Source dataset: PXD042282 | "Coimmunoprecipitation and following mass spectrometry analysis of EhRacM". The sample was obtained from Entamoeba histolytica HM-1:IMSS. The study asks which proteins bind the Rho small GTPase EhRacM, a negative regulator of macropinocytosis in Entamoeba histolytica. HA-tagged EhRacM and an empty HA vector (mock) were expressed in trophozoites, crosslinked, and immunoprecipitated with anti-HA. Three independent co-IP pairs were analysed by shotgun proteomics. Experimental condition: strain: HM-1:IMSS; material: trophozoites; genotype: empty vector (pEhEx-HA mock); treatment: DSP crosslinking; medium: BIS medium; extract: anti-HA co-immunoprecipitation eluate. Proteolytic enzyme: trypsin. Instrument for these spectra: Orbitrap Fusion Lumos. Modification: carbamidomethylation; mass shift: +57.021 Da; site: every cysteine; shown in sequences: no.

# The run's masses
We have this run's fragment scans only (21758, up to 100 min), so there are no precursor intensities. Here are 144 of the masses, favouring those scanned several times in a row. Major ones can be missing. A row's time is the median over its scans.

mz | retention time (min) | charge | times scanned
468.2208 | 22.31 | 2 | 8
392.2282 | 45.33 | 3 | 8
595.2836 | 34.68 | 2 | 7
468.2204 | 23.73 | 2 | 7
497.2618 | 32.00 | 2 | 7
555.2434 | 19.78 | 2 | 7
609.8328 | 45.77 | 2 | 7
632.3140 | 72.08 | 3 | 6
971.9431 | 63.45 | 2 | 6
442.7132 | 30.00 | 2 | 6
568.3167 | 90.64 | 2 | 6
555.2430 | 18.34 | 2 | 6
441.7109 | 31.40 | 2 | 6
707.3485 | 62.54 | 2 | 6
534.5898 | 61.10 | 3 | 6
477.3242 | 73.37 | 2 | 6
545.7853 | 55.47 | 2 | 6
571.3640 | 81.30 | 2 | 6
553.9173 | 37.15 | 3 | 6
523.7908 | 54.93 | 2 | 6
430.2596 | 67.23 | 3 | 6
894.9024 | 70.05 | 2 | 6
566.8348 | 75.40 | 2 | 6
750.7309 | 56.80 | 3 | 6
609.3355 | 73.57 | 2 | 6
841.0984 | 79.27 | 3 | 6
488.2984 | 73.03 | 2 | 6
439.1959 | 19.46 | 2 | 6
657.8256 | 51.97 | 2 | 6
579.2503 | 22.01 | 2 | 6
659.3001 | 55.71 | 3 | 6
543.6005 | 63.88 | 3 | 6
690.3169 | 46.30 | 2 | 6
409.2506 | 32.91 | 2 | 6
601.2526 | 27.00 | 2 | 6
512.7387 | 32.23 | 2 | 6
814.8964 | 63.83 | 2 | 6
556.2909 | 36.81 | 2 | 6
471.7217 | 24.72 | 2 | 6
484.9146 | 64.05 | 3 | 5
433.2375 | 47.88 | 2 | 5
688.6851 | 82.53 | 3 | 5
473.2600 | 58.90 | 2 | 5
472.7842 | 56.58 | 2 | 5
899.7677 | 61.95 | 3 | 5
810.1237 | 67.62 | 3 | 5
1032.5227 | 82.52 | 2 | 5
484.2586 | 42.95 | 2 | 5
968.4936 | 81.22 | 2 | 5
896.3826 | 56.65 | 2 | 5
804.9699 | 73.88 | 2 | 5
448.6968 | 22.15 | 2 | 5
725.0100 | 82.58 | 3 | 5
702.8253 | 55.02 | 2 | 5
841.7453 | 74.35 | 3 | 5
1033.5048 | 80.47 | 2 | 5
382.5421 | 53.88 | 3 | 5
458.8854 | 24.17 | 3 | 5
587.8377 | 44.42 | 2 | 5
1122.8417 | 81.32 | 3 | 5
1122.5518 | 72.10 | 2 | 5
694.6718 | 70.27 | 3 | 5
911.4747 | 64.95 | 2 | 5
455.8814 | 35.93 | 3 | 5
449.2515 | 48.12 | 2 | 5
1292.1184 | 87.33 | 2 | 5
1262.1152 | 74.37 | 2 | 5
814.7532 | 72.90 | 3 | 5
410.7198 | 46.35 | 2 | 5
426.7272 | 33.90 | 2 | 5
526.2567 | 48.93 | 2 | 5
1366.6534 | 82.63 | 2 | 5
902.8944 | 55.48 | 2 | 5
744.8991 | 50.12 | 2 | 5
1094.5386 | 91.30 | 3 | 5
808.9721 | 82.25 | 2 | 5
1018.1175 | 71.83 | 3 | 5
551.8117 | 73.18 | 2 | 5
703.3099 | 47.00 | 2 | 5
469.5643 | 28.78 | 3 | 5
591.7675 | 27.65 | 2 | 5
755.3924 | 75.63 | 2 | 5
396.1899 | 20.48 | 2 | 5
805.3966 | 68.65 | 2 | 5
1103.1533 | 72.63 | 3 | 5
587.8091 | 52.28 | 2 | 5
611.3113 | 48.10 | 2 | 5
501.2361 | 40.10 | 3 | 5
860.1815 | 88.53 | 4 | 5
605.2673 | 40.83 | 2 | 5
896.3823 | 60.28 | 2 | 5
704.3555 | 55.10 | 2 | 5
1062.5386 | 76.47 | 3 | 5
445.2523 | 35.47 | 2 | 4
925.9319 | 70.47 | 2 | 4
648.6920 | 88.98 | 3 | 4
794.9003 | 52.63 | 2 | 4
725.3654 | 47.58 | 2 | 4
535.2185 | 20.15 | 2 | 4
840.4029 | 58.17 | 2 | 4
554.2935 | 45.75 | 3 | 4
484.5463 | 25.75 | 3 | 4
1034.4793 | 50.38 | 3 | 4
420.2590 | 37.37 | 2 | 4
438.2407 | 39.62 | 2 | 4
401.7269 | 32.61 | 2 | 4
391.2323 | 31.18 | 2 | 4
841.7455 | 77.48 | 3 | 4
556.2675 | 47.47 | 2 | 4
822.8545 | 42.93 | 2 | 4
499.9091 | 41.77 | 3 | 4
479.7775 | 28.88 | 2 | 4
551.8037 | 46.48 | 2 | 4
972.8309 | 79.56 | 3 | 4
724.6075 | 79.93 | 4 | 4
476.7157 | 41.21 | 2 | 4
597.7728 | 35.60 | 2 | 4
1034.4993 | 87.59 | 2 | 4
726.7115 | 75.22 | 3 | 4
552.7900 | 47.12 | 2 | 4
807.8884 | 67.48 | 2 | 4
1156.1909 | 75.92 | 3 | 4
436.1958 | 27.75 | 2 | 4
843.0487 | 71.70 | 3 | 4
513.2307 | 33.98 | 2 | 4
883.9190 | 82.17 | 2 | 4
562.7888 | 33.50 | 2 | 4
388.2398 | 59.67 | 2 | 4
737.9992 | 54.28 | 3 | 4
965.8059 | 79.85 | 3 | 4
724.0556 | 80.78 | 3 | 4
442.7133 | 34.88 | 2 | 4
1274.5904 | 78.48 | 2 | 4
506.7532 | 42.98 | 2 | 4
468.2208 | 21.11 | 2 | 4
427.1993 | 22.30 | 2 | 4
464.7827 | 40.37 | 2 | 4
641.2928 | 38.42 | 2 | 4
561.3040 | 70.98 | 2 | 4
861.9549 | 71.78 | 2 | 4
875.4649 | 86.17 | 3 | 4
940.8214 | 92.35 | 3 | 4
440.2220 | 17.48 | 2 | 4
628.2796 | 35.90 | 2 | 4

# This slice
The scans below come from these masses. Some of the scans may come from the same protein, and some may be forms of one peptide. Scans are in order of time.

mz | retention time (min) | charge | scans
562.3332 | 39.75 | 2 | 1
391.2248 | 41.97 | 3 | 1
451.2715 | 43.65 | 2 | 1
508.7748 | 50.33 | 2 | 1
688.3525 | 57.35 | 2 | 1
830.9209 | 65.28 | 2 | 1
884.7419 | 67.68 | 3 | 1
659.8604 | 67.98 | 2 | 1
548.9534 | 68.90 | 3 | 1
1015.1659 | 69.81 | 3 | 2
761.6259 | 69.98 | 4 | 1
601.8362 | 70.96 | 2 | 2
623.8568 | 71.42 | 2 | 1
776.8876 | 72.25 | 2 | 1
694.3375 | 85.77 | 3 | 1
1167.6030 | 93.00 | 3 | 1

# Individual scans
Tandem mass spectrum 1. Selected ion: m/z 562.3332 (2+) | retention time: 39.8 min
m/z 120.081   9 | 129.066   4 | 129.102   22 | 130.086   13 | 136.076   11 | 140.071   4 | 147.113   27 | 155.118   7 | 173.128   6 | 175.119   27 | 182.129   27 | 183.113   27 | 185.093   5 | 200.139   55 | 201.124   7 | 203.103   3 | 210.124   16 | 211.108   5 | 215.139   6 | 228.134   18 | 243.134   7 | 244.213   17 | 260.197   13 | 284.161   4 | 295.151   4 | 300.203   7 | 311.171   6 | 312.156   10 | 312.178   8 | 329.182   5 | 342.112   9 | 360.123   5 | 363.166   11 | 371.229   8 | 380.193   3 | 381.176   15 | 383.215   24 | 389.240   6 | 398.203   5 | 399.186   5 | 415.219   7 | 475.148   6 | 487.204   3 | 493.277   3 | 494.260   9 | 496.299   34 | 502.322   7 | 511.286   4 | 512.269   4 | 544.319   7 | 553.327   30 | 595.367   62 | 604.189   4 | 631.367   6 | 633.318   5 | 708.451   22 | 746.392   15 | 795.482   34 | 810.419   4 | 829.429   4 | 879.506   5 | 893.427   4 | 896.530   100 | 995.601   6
Fragment matches:
| m/z | ion |
|---|---|
| 173.128 | VT-CO internal |
| 175.119 | y1+ |
| 183.113 | VT-H2O internal |
| 200.139 | a2+ |
| 201.124 | VT internal |
| 210.124 | b2-H2O+ |
| 211.108 | b2-NH3+ |
| 228.134 | b2+ |
| 295.151 | y2-NH3+ |
| 311.171 | b3-H2O+ |
| 312.156 | b3-NH3+ |
| 312.178 | y2+ |
| 329.182 | b3+ |
| 383.215 | y3+ |
| 389.240 | y7-H2O++ |
| 398.203 | b4-H2O+ |
| 399.186 | b4-NH3+ |
| 496.299 | y4+ |
| 511.286 | b5-H2O+ |
| 512.269 | b5-NH3+ |
| 553.327 | prec-H2O++ |
| 595.367 | y5+ |
| 708.451 | y6+ |
| 795.482 | y7+ |
| 879.506 | y8-NH3+ |
| 896.530 | y8+ |
| 995.601 | y9+ |
Ranking: {"QVTSIVIAHR": "99%"}
Source protein: p-glycoprotein 6, putative (EHI_081130, B1N3U1)

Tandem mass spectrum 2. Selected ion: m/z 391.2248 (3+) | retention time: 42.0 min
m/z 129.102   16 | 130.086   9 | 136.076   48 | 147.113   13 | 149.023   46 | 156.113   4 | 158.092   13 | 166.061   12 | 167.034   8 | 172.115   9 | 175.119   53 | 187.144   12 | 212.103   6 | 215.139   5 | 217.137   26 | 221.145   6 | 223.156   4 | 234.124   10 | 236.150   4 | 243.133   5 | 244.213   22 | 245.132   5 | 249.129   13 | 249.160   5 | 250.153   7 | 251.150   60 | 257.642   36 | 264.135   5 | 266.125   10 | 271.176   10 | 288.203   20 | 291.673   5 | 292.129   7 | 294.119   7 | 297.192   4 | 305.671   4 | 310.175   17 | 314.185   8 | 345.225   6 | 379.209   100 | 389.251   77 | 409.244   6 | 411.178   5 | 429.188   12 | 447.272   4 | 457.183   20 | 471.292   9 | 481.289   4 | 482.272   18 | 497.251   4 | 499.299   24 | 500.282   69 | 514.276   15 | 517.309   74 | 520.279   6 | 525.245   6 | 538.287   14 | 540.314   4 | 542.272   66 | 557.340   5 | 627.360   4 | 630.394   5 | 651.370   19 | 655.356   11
Fragment matches:
| m/z | ion |
|---|---|
| 136.076 | imm Y |
| 158.092 | y1-NH3+ |
| 175.119 | y1+ |
| 187.144 | TL-CO internal |
| 215.139 | TL internal |
| 223.156 | a2+ |
| 250.153 | y4-H2O++ |
| 251.150 | b2+ |
| 264.135 | QY-CO internal |
| 266.125 | HQ internal |
| 271.176 | y2-NH3+ |
| 288.203 | y2+ |
| 292.129 | QY internal |
| 379.209 | b3+ |
| 389.251 | y3+ |
| 429.188 | HQY internal |
| 499.299 | y4-H2O+ |
| 500.282 | y4-NH3+ |
| 514.276 | a4+ |
| 517.309 | y4+ |
| 525.245 | b4-NH3+ |
| 542.272 | b4+ |
| 627.360 | a5+ |
| 630.394 | y5+ |
| 655.356 | b5+ |
Ranking: {"IHQYLQTLR": "99%"}
Source protein: p-glycoprotein 6, putative (EHI_081130, B1N3U1)

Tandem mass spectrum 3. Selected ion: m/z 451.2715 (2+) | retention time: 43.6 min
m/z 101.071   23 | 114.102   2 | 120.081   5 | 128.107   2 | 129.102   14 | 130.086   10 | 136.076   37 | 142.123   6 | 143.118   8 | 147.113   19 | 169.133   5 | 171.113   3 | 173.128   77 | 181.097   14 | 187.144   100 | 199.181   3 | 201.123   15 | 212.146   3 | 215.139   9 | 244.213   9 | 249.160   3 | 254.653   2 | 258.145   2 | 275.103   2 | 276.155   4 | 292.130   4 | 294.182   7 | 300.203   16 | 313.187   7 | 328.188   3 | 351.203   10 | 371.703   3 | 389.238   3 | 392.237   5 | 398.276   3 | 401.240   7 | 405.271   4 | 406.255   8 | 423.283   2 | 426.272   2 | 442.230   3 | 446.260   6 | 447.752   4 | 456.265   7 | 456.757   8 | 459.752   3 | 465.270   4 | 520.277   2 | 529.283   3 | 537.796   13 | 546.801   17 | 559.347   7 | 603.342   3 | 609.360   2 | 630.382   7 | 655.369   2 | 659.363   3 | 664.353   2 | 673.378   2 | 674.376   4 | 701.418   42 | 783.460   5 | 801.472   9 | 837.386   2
Fragment matches:
| m/z | ion |
|---|---|
| 129.102 | y1-H2O+ |
| 130.086 | y1-NH3+ |
| 147.113 | y1+ |
| 173.128 | a2+ |
| 201.123 | b2+ |
| 258.145 | y2-H2O+ |
| 276.155 | y2+ |
| 313.187 | AALG internal |
| 389.238 | y3+ |
| 392.237 | y8-NH3++ |
| 446.260 | y4+ |
| 559.347 | y5+ |
| 630.382 | y6+ |
| 701.418 | y7+ |
| 783.460 | y8-NH3+ |
Ranking: {"TVAALGIEK": "99%"}
Source protein: p-glycoprotein 6, putative (EHI_081130, B1N3U1)

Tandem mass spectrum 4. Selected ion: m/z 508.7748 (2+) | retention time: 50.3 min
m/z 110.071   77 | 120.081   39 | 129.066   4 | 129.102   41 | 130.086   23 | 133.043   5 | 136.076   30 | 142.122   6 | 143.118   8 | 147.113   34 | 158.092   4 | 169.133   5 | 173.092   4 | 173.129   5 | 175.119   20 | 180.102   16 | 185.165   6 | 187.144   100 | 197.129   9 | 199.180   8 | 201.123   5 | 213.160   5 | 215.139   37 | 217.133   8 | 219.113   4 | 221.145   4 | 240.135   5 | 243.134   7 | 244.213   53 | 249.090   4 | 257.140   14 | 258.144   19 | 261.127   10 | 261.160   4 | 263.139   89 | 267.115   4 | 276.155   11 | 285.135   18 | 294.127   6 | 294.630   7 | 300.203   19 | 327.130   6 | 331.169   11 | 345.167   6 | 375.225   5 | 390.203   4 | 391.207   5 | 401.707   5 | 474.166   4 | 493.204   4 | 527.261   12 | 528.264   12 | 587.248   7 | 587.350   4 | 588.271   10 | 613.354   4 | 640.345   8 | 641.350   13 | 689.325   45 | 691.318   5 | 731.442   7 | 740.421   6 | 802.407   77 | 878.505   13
Fragment matches:
| m/z | ion |
|---|---|
| 136.076 | imm Y |
| 158.092 | y1-NH3+ |
| 175.119 | y1+ |
| 187.144 | a2+ |
| 197.129 | b2-H2O+ |
| 215.139 | b2+ |
| 345.167 | y5++ |
| 401.707 | y6++ |
| 588.271 | y4+ |
| 689.325 | y5+ |
| 802.407 | y6+ |
Ranking: {"TIITSYYR": "95%"}
Source protein: Rab family GTPase (EHI_065790, A0A8U0WP79)

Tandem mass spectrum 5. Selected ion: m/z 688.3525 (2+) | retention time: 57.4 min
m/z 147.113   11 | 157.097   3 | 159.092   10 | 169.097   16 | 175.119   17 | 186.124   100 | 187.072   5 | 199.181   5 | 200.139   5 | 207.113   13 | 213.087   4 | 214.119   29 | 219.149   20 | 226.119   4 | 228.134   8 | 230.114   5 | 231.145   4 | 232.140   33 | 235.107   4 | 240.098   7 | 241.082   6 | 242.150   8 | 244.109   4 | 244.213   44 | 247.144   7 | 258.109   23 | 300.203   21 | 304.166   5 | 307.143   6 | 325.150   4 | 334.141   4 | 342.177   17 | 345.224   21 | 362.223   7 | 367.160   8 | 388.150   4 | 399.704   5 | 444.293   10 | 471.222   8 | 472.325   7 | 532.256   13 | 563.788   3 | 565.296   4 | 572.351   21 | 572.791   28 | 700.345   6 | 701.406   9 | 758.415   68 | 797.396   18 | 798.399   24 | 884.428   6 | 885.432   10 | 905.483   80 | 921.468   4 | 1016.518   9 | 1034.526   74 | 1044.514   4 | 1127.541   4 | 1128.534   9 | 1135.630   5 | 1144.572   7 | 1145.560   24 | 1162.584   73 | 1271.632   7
Fragment matches:
| m/z | ion |
|---|---|
| 175.119 | y1+ |
| 186.124 | a2+ |
| 187.072 | GE internal |
| 200.139 | VQ-CO internal |
| 214.119 | b2+ |
| 228.134 | VQ internal |
| 230.114 | QE-CO internal |
| 232.140 | y2+ |
| 240.098 | QE-H2O internal |
| 258.109 | QE internal |
| 325.150 | b3-NH3+ |
| 334.141 | EFG internal |
| 342.177 | b3+ |
| 345.224 | y3+ |
| 444.293 | y4+ |
| 471.222 | b4+ |
| 572.351 | y5+ |
| 572.791 | y10-H2O++ |
| 758.415 | y7+ |
| 905.483 | y8+ |
| 1016.518 | y9-H2O+ |
| 1034.526 | y9+ |
| 1127.541 | b10-NH3+ |
| 1144.572 | b10+ |
| 1145.560 | y10-NH3+ |
| 1162.584 | y10+ |
Ranking: {"NVQEFGEQVIGR": "99%"}
Source protein: Rab family GTPase (EHI_065790, A0A8U0WP79)

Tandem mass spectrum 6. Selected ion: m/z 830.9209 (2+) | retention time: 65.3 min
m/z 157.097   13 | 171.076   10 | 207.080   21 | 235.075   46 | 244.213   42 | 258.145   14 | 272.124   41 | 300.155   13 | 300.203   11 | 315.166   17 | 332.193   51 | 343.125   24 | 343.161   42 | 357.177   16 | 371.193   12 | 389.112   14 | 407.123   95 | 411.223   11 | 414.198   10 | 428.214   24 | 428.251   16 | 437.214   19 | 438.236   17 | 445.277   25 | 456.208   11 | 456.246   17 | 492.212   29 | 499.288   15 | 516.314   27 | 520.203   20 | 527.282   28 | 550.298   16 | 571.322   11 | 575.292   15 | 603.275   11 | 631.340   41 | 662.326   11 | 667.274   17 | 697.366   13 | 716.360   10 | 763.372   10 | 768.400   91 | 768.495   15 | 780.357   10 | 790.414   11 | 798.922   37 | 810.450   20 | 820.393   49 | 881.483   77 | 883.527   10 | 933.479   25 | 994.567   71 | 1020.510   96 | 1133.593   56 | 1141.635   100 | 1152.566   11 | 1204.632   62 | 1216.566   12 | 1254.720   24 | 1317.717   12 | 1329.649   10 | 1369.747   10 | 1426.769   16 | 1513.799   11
Fragment matches:
| m/z | ion |
|---|---|
| 171.076 | b2-CH4SO+ |
| 207.080 | a2+ |
| 235.075 | b2+ |
| 258.145 | y2-NH3+ |
| 300.155 | DAI internal |
| 315.166 | y3-NH3+ |
| 332.193 | y3+ |
| 343.125 | b4-CH4SO+ |
| 357.177 | DAIG internal |
| 389.112 | b4-H2O+ |
| 407.123 | b4+ |
| 428.251 | y4-NH3+ |
| 437.214 | LHDA internal |
| 445.277 | y4+ |
| 456.208 | b5-CH4SO+ |
| 492.212 | a5+ |
| 499.288 | y5-NH3+ |
| 516.314 | y5+ |
| 520.203 | b5+ |
| 571.322 | y10++ |
| 603.275 | b6-CH4SO+ |
| 631.340 | y6+ |
| 667.274 | b6+ |
| 716.360 | b7-CH4SO+ |
| 768.400 | y7+ |
| 780.357 | b7+ |
| 798.922 | prec-CH4SO++ |
| 881.483 | y8+ |
| 994.567 | y9+ |
| 1141.635 | y10+ |
| 1152.566 | b11-CH4SO+ |
| 1216.566 | b11+ |
| 1254.720 | y11+ |
| 1329.649 | b12+ |
| 1369.747 | y12+ |
| 1426.769 | y13+ |
| 1513.799 | y14+ |
Ranking: {"M[Oxidation]SGDIFLLHDAIGQK": "99%"}
Source protein: p-glycoprotein 6, putative (EHI_081130, B1N3U1)

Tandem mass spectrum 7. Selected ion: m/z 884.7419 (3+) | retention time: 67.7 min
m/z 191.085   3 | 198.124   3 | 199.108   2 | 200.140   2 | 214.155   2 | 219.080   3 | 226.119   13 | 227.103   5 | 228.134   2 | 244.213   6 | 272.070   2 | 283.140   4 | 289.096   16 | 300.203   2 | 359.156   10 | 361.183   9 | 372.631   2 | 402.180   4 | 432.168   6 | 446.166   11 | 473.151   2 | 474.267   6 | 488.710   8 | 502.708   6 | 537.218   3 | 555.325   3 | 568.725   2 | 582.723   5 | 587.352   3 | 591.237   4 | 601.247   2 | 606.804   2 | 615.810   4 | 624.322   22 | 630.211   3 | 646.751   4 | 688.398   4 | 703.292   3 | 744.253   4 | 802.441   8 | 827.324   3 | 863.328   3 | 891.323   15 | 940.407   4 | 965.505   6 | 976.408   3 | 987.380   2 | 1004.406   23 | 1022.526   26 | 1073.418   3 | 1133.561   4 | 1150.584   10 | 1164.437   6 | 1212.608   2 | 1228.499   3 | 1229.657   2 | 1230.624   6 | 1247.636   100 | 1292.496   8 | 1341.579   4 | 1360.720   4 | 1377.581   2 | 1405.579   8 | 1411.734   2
Fragment matches:
| m/z | ion |
|---|---|
| 191.085 | a2+ |
| 198.124 | PQ-CO internal |
| 219.080 | b2+ |
| 226.119 | PQ internal |
| 283.140 | PQG internal |
| 289.096 | CQ internal |
| 361.183 | y3+ |
| 372.631 | b6++ |
| 402.180 | ICQ internal |
| 446.166 | b7++ |
| 474.267 | y4+ |
| 502.708 | b8++ |
| 582.723 | b9++ |
| 587.352 | y5+ |
| 615.810 | y11-NH3++ |
| 624.322 | y11++ |
| 630.211 | b5+ |
| 646.751 | b10++ |
| 688.398 | y6+ |
| 703.292 | b11++ |
| 744.253 | b6+ |
| 802.441 | y7+ |
| 827.324 | b7-CH4SO+ |
| 863.328 | a7+ |
| 891.323 | b7+ |
| 940.407 | b8-CH4SO+ |
| 965.505 | y8+ |
| 976.408 | a8+ |
| 987.380 | b8-NH3+ |
| 1004.406 | b8+ |
| 1022.526 | y9+ |
| 1133.561 | y10-NH3+ |
| 1150.584 | y10+ |
| 1164.437 | b9+ |
| 1228.499 | b10-CH4SO+ |
| 1247.636 | y11+ |
| 1292.496 | b10+ |
| 1341.579 | b11-CH4SO+ |
| 1360.720 | y12+ |
| 1377.581 | a11+ |
| 1405.579 | b11+ |
Ranking: {"M[Oxidation]ANCHNFICQLPQGYNTIIGER": "99%"}
Source protein: p-glycoprotein 6, putative (EHI_081130, B1N3U1)

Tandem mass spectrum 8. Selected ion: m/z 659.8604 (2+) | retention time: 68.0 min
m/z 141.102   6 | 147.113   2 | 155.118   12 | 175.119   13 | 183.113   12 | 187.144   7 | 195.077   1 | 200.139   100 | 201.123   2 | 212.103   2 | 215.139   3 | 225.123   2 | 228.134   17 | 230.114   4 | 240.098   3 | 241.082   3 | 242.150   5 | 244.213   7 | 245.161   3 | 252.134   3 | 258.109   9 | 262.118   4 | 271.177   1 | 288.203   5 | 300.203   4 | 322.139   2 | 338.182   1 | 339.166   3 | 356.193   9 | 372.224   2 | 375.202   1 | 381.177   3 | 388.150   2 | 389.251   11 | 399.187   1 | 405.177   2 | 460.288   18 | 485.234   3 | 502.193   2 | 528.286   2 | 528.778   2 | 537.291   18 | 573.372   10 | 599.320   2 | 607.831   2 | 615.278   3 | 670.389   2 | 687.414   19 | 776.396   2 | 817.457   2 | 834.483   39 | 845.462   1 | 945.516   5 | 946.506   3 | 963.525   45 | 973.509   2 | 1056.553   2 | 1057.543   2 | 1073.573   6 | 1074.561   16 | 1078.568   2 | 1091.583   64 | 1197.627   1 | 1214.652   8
Fragment matches:
| m/z | ion |
|---|---|
| 175.119 | y1+ |
| 187.144 | TL-CO internal |
| 200.139 | a2+ |
| 215.139 | TL internal |
| 228.134 | b2+ |
| 230.114 | QE-CO internal |
| 240.098 | QE-H2O internal |
| 242.150 | IQ internal |
| 258.109 | QE internal |
| 262.118 | FN internal |
| 271.177 | y2-NH3+ |
| 288.203 | y2+ |
| 338.182 | b3-H2O+ |
| 339.166 | b3-NH3+ |
| 356.193 | b3+ |
| 372.224 | y3-NH3+ |
| 375.202 | FNL internal |
| 389.251 | y3+ |
| 405.177 | QEF internal |
| 460.288 | y4+ |
| 485.234 | b4+ |
| 537.291 | y9-H2O++ |
| 573.372 | y5+ |
| 615.278 | b5-NH3+ |
| 670.389 | y6-NH3+ |
| 687.414 | y6+ |
| 817.457 | y7-NH3+ |
| 834.483 | y7+ |
| 945.516 | y8-H2O+ |
| 946.506 | y8-NH3+ |
| 963.525 | y8+ |
| 1073.573 | y9-H2O+ |
| 1074.561 | y9-NH3+ |
| 1091.583 | y9+ |
Ranking: {"NIQEFNLATLR": "99%"}
Source protein: p-glycoprotein 6, putative (EHI_081130, B1N3U1)

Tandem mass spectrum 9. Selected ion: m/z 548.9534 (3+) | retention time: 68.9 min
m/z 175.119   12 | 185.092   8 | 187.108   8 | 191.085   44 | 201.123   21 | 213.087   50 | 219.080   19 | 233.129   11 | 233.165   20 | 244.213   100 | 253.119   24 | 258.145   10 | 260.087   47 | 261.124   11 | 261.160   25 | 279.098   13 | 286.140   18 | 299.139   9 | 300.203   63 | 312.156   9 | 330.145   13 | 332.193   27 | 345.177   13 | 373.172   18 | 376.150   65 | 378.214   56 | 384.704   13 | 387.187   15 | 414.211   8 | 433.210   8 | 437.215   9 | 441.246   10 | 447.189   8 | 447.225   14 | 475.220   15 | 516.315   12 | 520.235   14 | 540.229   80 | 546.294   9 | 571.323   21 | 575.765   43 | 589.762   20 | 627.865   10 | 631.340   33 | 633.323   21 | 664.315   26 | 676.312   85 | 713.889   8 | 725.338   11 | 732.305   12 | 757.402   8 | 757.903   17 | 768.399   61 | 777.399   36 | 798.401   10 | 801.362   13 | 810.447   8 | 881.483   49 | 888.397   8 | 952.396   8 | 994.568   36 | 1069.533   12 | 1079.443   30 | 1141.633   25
Relative to scan 6, the neutral mass is about 15.99 Da lighter. The peaks in common include that scan's y3+, y5+, y6+, y7+, y8+, y9+, y10+ and y10++. Moved by the same mass: that scan's b2+ to 219.080.
Fragment matches:
| m/z | ion |
|---|---|
| 191.085 | a2+ |
| 219.080 | b2+ |
| 258.145 | y2-NH3+ |
| 260.087 | SGD internal |
| 286.140 | GDI internal |
| 332.193 | y3+ |
| 373.172 | SGDI internal |
| 384.704 | y7++ |
| 433.210 | GDIF internal |
| 437.215 | LHDA internal |
| 441.246 | y8++ |
| 516.315 | y5+ |
| 571.323 | y10++ |
| 627.865 | y11++ |
| 631.340 | y6+ |
| 713.889 | y13++ |
| 757.402 | y14++ |
| 768.399 | y7+ |
| 881.483 | y8+ |
| 994.568 | y9+ |
| 1141.633 | y10+ |
Ranking: {"MSGDIFLLHDAIGQK": "99%"}
Source protein: p-glycoprotein 6, putative (EHI_081130, B1N3U1)

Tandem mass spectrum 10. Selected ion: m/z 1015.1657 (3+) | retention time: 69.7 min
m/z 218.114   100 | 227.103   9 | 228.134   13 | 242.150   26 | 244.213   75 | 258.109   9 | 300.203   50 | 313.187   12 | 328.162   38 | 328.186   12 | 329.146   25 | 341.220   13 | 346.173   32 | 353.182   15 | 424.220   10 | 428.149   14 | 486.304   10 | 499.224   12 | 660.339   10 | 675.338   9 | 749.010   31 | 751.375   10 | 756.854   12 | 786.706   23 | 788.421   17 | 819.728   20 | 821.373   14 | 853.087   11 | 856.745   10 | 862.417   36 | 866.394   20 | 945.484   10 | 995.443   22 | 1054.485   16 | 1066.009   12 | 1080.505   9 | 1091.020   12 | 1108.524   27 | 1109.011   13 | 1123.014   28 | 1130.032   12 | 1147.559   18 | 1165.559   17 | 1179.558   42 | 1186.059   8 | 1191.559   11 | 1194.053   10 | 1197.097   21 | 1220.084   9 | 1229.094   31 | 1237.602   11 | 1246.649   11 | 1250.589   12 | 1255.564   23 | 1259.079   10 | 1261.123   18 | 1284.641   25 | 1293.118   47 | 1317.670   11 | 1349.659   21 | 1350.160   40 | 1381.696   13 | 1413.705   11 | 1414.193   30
Fragment matches:
| m/z | ion |
|---|---|
| 218.114 | y2+ |
| 228.134 | VQ internal |
| 242.150 | QI internal |
| 258.109 | EQ internal |
| 313.187 | IQA internal |
| 328.162 | y3-H2O+ |
| 328.186 | b3+ |
| 329.146 | y3-NH3+ |
| 341.220 | LVQ internal |
| 346.173 | y3+ |
| 751.375 | b7+ |
| 756.854 | b13++ |
| 821.373 | b14++ |
| 866.394 | b8+ |
| 995.443 | b9+ |
| 1054.485 | b18++ |
| 1108.524 | b10+ |
| 1123.014 | b19++ |
| 1179.558 | b20++ |
| 1191.559 | b11-CH4SO+ |
| 1220.084 | b21-H2O++ |
| 1229.094 | b21++ |
| 1246.649 | y10+ |
| 1255.564 | b11+ |
| 1293.118 | b22++ |
| 1349.659 | b23++ |
| 1350.160 | b23++ isotope |
| 1413.705 | b24++ |
Ranking: {"VVEQGTHDELM[Oxidation]KEEGVYFHLVQIQAQ": "99%"}
Source protein: p-glycoprotein 6, putative (EHI_081130, B1N3U1)

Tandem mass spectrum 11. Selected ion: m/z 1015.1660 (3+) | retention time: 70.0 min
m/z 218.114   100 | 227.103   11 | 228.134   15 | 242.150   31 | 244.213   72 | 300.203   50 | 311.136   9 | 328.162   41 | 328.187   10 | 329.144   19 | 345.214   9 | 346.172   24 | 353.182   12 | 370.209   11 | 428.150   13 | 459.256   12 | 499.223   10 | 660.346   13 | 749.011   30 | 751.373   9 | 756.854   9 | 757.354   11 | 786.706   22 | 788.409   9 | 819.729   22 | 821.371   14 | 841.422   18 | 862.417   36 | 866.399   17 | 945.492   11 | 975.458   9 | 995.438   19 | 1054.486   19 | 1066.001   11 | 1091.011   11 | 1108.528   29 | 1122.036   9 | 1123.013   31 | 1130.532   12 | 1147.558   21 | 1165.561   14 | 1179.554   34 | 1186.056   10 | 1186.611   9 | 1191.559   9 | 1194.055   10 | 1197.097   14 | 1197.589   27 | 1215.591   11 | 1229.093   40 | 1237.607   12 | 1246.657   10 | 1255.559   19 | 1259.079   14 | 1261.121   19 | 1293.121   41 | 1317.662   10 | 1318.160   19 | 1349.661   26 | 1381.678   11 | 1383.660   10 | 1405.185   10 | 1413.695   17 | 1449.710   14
The same precursor as scan 10 and at about the same time. The peaks in common include that scan's b20++, b21++, b22++, b23++, b24++, y2+, y3+ and y10+.
Fragment matches:
| m/z | ion |
|---|---|
| 218.114 | y2+ |
| 228.134 | VQ internal |
| 242.150 | QI internal |
| 328.162 | y3-H2O+ |
| 328.187 | b3+ |
| 329.144 | y3-NH3+ |
| 346.172 | y3+ |
| 370.209 | QIQ internal |
| 459.256 | y4+ |
| 751.373 | b7+ |
| 756.854 | b13++ |
| 757.354 | b13++ isotope |
| 821.371 | b14++ |
| 866.399 | b8+ |
| 995.438 | b9+ |
| 1054.486 | b18++ |
| 1108.528 | b10+ |
| 1123.013 | b19++ |
| 1179.554 | b20++ |
| 1191.559 | b11-CH4SO+ |
| 1215.591 | y20++ |
| 1229.093 | b21++ |
| 1246.657 | y10+ |
| 1255.559 | b11+ |
| 1293.121 | b22++ |
| 1349.661 | b23++ |
| 1383.660 | b12+ |
| 1405.185 | b24-NH3++ |
| 1413.695 | b24++ |
Ranking: {"VVEQGTHDELM[Oxidation]KEEGVYFHLVQIQAQ": "99%"}
Source protein: p-glycoprotein 6, putative (EHI_081130, B1N3U1)

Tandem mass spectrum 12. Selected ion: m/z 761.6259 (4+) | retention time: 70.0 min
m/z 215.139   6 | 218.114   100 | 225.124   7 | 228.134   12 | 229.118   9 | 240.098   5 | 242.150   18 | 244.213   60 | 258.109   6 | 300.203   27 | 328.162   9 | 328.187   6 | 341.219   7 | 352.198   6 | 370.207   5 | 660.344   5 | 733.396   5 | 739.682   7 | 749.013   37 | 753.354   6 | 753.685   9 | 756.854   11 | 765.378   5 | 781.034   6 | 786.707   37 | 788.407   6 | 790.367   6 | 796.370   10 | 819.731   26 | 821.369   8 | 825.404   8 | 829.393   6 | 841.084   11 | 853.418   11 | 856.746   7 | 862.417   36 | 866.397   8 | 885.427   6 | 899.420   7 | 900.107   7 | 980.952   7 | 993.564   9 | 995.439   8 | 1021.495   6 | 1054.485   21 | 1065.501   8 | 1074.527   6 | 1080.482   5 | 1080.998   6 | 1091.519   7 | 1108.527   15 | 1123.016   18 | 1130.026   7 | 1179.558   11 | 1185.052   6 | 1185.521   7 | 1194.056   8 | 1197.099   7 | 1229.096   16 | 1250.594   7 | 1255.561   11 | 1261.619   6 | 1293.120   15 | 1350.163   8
The same neutral mass as scan 10, in a different charge state and at about the same time. Shared peaks include scan 10's b13++, b14++, b18++, b19++, b20++, b21++, b22++ and y2+.
Fragment matches:
| m/z | ion |
|---|---|
| 218.114 | y2+ |
| 228.134 | VQ internal |
| 229.118 | VE internal |
| 240.098 | EQ-H2O internal |
| 242.150 | QI internal |
| 258.109 | EQ internal |
| 328.162 | y3-H2O+ |
| 328.187 | b3+ |
| 341.219 | LVQ internal |
| 370.207 | QIQ internal |
| 749.013 | b19+++ |
| 756.854 | b13++ |
| 786.707 | b20+++ |
| 819.731 | b21+++ |
| 821.369 | b14++ |
| 862.417 | b22+++ |
| 866.397 | b8+ |
| 899.420 | b16++ |
| 900.107 | b23+++ |
| 980.952 | b17++ |
| 995.439 | b9+ |
| 1054.485 | b18++ |
| 1108.527 | b10+ |
| 1123.016 | b19++ |
| 1179.558 | b20++ |
| 1229.096 | b21++ |
| 1255.561 | b11+ |
| 1293.120 | b22++ |
Ranking: {"VVEQGTHDELM[Oxidation]KEEGVYFHLVQIQAQ": "99%"}
Source protein: p-glycoprotein 6, putative (EHI_081130, B1N3U1)

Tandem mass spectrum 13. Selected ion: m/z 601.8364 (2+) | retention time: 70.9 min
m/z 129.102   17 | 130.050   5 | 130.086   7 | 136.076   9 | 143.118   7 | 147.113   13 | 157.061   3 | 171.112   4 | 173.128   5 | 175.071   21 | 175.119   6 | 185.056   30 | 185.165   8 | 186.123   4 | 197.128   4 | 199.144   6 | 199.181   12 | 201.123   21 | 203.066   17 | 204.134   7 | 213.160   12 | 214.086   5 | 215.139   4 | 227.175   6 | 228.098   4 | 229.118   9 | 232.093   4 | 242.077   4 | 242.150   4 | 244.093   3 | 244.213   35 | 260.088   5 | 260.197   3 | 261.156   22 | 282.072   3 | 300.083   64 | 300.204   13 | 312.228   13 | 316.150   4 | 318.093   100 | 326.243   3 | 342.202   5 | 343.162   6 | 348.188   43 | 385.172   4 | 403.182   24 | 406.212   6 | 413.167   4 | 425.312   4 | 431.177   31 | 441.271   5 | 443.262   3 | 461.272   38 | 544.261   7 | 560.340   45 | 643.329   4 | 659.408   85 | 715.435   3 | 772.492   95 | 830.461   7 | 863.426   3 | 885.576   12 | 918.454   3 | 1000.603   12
Fragment matches:
| m/z | ion |
|---|---|
| 129.102 | y1-H2O+ |
| 130.086 | y1-NH3+ |
| 147.113 | y1+ |
| 173.128 | LS-CO internal |
| 175.071 | a2+ |
| 185.056 | b2-H2O+ |
| 185.165 | IV-CO internal |
| 186.123 | y2-H2O+ |
| 199.144 | VV internal |
| 199.181 | II-CO internal |
| 201.123 | LS internal |
| 203.066 | b2+ |
| 204.134 | y2+ |
| 213.160 | IV internal |
| 227.175 | II internal |
| 229.118 | DI internal |
| 261.156 | y3+ |
| 300.083 | b3-H2O+ |
| 312.228 | IVV internal |
| 316.150 | SDI internal |
| 318.093 | b3+ |
| 326.243 | IIV internal |
| 342.202 | DII internal |
| 348.188 | y4+ |
| 403.182 | a4+ |
| 413.167 | b4-H2O+ |
| 425.312 | IIVV internal |
| 431.177 | b4+ |
| 441.271 | DIIV internal |
| 443.262 | y5-H2O+ |
| 461.272 | y5+ |
| 544.261 | b5+ |
| 560.340 | y6+ |
| 643.329 | b6+ |
| 659.408 | y7+ |
| 772.492 | y8+ |
| 885.576 | y9+ |
| 1000.603 | y10+ |
Ranking: {"DSDIIVVLSGGK": "99%"}
Source protein: p-glycoprotein 6, putative (EHI_081130, B1N3U1)

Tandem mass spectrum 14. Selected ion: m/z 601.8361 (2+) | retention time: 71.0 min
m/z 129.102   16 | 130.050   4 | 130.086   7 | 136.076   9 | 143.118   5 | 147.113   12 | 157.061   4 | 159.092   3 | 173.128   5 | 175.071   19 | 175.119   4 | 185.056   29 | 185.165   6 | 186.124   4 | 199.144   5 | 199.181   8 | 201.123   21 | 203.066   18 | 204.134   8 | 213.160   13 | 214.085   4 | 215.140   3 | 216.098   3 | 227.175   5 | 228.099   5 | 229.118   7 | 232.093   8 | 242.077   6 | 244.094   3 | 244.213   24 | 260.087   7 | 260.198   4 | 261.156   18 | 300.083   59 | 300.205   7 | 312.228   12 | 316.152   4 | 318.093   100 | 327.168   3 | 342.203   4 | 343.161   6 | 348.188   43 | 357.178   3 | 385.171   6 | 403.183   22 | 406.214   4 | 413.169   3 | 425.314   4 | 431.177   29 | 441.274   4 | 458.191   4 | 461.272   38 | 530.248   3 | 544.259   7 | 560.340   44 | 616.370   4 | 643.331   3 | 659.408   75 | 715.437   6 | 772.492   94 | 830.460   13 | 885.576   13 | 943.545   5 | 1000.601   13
The same precursor as scan 13 and at about the same time. Recurring here: that scan's y3+, y4+, y5+, y6+, y7+, y8+, y9+ and y10+.
Fragment matches:
| m/z | ion |
|---|---|
| 129.102 | y1-H2O+ |
| 130.086 | y1-NH3+ |
| 147.113 | y1+ |
| 173.128 | LS-CO internal |
| 175.071 | a2+ |
| 185.056 | b2-H2O+ |
| 185.165 | IV-CO internal |
| 186.124 | y2-H2O+ |
| 199.144 | VV internal |
| 199.181 | II-CO internal |
| 201.123 | LS internal |
| 203.066 | b2+ |
| 204.134 | y2+ |
| 213.160 | IV internal |
| 227.175 | II internal |
| 229.118 | DI internal |
| 261.156 | y3+ |
| 300.083 | b3-H2O+ |
| 312.228 | IVV internal |
| 316.152 | SDI internal |
| 318.093 | b3+ |
| 342.203 | DII internal |
| 348.188 | y4+ |
| 403.183 | a4+ |
| 413.169 | b4-H2O+ |
| 425.314 | IIVV internal |
| 431.177 | b4+ |
| 441.274 | DIIV internal |
| 461.272 | y5+ |
| 544.259 | b5+ |
| 560.340 | y6+ |
| 643.331 | b6+ |
| 659.408 | y7+ |
| 772.492 | y8+ |
| 885.576 | y9+ |
| 1000.601 | y10+ |
Ranking: {"DSDIIVVLSGGK": "99%"}
Source protein: p-glycoprotein 6, putative (EHI_081130, B1N3U1)

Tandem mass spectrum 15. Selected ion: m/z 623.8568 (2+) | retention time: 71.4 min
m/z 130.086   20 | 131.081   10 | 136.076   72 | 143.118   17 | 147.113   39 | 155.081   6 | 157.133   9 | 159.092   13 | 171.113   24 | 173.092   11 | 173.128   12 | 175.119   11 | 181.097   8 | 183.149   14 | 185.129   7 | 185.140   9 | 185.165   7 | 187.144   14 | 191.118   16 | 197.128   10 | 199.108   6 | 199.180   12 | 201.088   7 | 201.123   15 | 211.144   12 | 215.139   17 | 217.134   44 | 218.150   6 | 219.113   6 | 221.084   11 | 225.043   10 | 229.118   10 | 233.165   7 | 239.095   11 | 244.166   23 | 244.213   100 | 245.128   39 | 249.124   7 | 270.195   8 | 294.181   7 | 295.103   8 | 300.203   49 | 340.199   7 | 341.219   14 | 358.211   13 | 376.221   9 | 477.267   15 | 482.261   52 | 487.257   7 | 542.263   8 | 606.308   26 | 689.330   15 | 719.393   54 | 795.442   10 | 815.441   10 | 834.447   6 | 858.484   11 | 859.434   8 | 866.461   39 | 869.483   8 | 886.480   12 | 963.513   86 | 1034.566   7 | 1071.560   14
Fragment matches:
| m/z | ion |
|---|---|
| 130.086 | y1-NH3+ |
| 143.118 | a2+ |
| 147.113 | y1+ |
| 171.113 | b2+ |
| 201.123 | y2-NH3+ |
| 218.150 | y2+ |
| 358.211 | y4-H2O+ |
| 376.221 | y4+ |
| 477.267 | y5+ |
| 482.261 | y9++ |
| 487.257 | PFIE internal |
| 606.308 | y6+ |
| 719.393 | y7+ |
| 866.461 | y8+ |
| 963.513 | y9+ |
Ranking: {"IGIPFIETSAAK": "99%"}
Source protein: Rab family GTPase (EHI_065790, A0A8U0WP79)

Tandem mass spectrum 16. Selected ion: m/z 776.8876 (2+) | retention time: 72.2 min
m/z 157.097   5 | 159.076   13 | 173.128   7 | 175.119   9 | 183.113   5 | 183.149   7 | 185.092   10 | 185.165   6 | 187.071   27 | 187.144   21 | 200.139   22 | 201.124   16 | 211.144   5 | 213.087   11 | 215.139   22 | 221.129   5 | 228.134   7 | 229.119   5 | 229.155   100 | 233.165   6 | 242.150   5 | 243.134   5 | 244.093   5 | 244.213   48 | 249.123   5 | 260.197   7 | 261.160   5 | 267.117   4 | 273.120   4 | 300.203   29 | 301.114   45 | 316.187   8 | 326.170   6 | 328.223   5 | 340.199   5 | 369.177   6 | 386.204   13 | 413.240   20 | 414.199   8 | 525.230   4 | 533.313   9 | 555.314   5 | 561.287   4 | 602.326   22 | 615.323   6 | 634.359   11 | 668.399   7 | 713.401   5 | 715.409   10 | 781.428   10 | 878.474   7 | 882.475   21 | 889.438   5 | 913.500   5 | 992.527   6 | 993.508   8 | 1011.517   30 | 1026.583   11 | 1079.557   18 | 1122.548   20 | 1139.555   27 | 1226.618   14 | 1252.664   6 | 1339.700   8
Fragment matches:
| m/z | ion |
|---|---|
| 159.076 | a2+ |
| 187.071 | b2+ |
| 260.197 | y2+ |
| 273.120 | a3+ |
| 301.114 | b3+ |
| 386.204 | a4+ |
| 414.199 | b4+ |
| 525.230 | b5-NH3+ |
| 533.313 | y4+ |
| 561.287 | y9-H2O++ |
| 634.359 | y5+ |
| 781.428 | y6+ |
| 882.475 | y7+ |
| 993.508 | y8-H2O+ |
| 1011.517 | y8+ |
| 1122.548 | y9-NH3+ |
| 1252.664 | y10+ |
Ranking: {"GENIQETFTCLIK": "99%"}
Source protein: Rab family GTPase (EHI_065790, A0A8U0WP79)

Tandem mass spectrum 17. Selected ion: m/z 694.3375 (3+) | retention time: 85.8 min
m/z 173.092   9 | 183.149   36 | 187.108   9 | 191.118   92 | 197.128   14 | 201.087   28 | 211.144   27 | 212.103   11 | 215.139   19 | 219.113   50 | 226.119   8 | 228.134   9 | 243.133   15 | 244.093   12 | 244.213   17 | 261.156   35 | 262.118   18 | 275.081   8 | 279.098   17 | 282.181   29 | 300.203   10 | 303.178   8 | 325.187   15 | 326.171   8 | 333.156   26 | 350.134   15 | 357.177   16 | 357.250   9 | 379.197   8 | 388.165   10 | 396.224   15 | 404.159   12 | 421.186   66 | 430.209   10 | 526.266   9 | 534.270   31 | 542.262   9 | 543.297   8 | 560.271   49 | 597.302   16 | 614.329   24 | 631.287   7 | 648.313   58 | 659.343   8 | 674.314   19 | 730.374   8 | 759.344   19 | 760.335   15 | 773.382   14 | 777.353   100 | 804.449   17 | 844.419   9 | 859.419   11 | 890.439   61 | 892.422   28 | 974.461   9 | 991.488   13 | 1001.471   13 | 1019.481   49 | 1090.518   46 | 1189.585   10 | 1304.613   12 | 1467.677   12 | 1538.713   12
Fragment matches:
| m/z | ion |
|---|---|
| 173.092 | AE-CO internal |
| 183.149 | PL-CO internal |
| 191.118 | a2+ |
| 201.087 | AE internal |
| 211.144 | PL internal |
| 212.103 | NP internal |
| 215.139 | EI-CO internal |
| 219.113 | b2+ |
| 228.134 | NL internal |
| 243.133 | EI internal |
| 244.093 | EN internal |
| 261.156 | y2+ |
| 262.118 | FN internal |
| 275.081 | CN internal |
| 279.098 | YD internal |
| 282.181 | PLA internal |
| 325.187 | NPL internal |
| 333.156 | b3+ |
| 350.134 | AYD internal |
| 357.177 | IEN internal |
| 388.165 | NLC internal |
| 396.224 | NPLA internal |
| 404.159 | y3-NH3+ |
| 421.186 | y3+ |
| 430.209 | b4+ |
| 526.266 | b5-NH3+ |
| 534.270 | y4+ |
| 543.297 | b5+ |
| 560.271 | PLAYD internal |
| 597.302 | b6-NH3+ |
| 614.329 | b6+ |
| 631.287 | y5-NH3+ |
| 648.313 | y5+ |
| 659.343 | PLAYDV internal |
| 759.344 | y6-H2O+ |
| 760.335 | y6-NH3+ |
| 777.353 | y6+ |
| 890.439 | y7+ |
| 892.422 | b8+ |
| 974.461 | b9-NH3+ |
| 991.488 | b9+ |
| 1001.471 | y8-H2O+ |
| 1019.481 | y8+ |
| 1090.518 | y9+ |
| 1189.585 | y10+ |
| 1304.613 | y11+ |
| 1467.677 | y12+ |
| 1538.713 | y13+ |
Ranking: {"AFNPLAYDVAEIENLCNK": "99%"}
Source protein: p-glycoprotein 6, putative (EHI_081130, B1N3U1)

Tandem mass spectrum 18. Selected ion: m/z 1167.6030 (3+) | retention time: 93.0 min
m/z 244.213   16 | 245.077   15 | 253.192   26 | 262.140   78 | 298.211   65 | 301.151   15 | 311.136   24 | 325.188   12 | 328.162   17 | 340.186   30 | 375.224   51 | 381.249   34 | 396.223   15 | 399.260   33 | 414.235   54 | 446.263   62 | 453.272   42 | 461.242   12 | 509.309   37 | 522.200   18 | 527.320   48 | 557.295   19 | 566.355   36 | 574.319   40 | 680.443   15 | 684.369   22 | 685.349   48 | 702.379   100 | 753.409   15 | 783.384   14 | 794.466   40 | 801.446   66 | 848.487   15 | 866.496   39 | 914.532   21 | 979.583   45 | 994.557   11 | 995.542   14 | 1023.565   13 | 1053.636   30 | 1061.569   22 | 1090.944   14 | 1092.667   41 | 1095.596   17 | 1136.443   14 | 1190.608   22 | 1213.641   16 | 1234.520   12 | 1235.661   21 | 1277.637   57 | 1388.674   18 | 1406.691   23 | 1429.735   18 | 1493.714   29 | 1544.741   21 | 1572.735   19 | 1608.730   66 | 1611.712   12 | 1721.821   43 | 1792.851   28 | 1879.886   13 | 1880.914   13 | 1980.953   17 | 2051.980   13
Fragment matches:
| m/z | ion |
|---|---|
| 245.077 | DE internal |
| 262.140 | y2+ |
| 298.211 | b3+ |
| 328.162 | QQA internal |
| 340.186 | PEL internal |
| 375.224 | y3+ |
| 381.249 | b4-H2O+ |
| 399.260 | b4+ |
| 446.263 | y4+ |
| 453.272 | PELL internal |
| 509.309 | b5-H2O+ |
| 527.320 | b5+ |
| 557.295 | y5-NH3+ |
| 566.355 | PELLI internal |
| 574.319 | y5+ |
| 684.369 | y6-H2O+ |
| 685.349 | y6-NH3+ |
| 702.379 | y6+ |
| 753.409 | b7+ |
| 801.446 | y7+ |
| 848.487 | b8-H2O+ |
| 866.496 | b8+ |
| 914.532 | y8+ |
| 979.583 | b9+ |
| 1061.569 | y9+ |
| 1092.667 | b10+ |
| 1190.608 | y10+ |
| 1213.641 | y11-CH4SO+ |
| 1277.637 | y11+ |
| 1388.674 | y12-H2O+ |
| 1406.691 | y12+ |
| 1493.714 | y13+ |
| 1544.741 | y14-CH4SO+ |
| 1608.730 | y14+ |
| 1721.821 | y15+ |
| 1792.851 | y16+ |
| 1879.886 | y17+ |
| 1980.953 | y18+ |
| 2051.980 | y19+ |
Ranking: {"ALITQPELLILDEATSALDSESEM[Oxidation]IVQQAIDK": "99%"}
Source protein: p-glycoprotein 6, putative (EHI_081130, B1N3U1)

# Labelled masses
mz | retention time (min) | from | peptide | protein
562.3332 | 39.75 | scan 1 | QVTSIVIAHR | p-glycoprotein 6, putative (B1N3U1)
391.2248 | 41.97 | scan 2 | IHQYLQTLR | p-glycoprotein 6, putative (B1N3U1)
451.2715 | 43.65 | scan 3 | TVAALGIEK | p-glycoprotein 6, putative (B1N3U1)
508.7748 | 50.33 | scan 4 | TIITSYYR | Rab family GTPase (A0A8U0WP79)
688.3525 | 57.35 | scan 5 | NVQEFGEQVIGR | Rab family GTPase (A0A8U0WP79)
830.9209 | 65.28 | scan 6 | M[Oxidation]SGDIFLLHDAIGQK | p-glycoprotein 6, putative (B1N3U1)
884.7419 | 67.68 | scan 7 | M[Oxidation]ANCHNFICQLPQGYNTIIGER | p-glycoprotein 6, putative (B1N3U1)
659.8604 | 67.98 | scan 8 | NIQEFNLATLR | p-glycoprotein 6, putative (B1N3U1)
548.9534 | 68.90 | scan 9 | MSGDIFLLHDAIGQK | p-glycoprotein 6, putative (B1N3U1)
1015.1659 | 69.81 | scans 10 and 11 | VVEQGTHDELM[Oxidation]KEEGVYFHLVQIQAQ | p-glycoprotein 6, putative (B1N3U1)
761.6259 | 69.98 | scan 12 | VVEQGTHDELM[Oxidation]KEEGVYFHLVQIQAQ | p-glycoprotein 6, putative (B1N3U1)
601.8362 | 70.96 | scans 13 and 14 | DSDIIVVLSGGK | p-glycoprotein 6, putative (B1N3U1)
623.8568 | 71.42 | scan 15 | IGIPFIETSAAK | Rab family GTPase (A0A8U0WP79)
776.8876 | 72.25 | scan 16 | GENIQETFTCLIK | Rab family GTPase (A0A8U0WP79)
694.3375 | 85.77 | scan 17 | AFNPLAYDVAEIENLCNK | p-glycoprotein 6, putative (B1N3U1)
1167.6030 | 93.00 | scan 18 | ALITQPELLILDEATSALDSESEM[Oxidation]IVQQAIDK | p-glycoprotein 6, putative (B1N3U1)

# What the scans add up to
- Scans 1, 2, 3, 6, 7, 8, 9, 10, 11, 12, 13, 14, 17 and 18: 10 peptides of p-glycoprotein 6, putative (EHI_081130, B1N3U1). These scans cover residues 93-110, 172-186, 260-268, 271-279, 335-345, 399-420, 437-468, 472-481 and 487-524 of its 524 residues.
- Scans 4, 5, 15 and 16: 4 peptides of Rab family GTPase (EHI_065790, A0A8U0WP79). These scans cover residues 77-84, 110-121 and 148-172 of its 207 residues.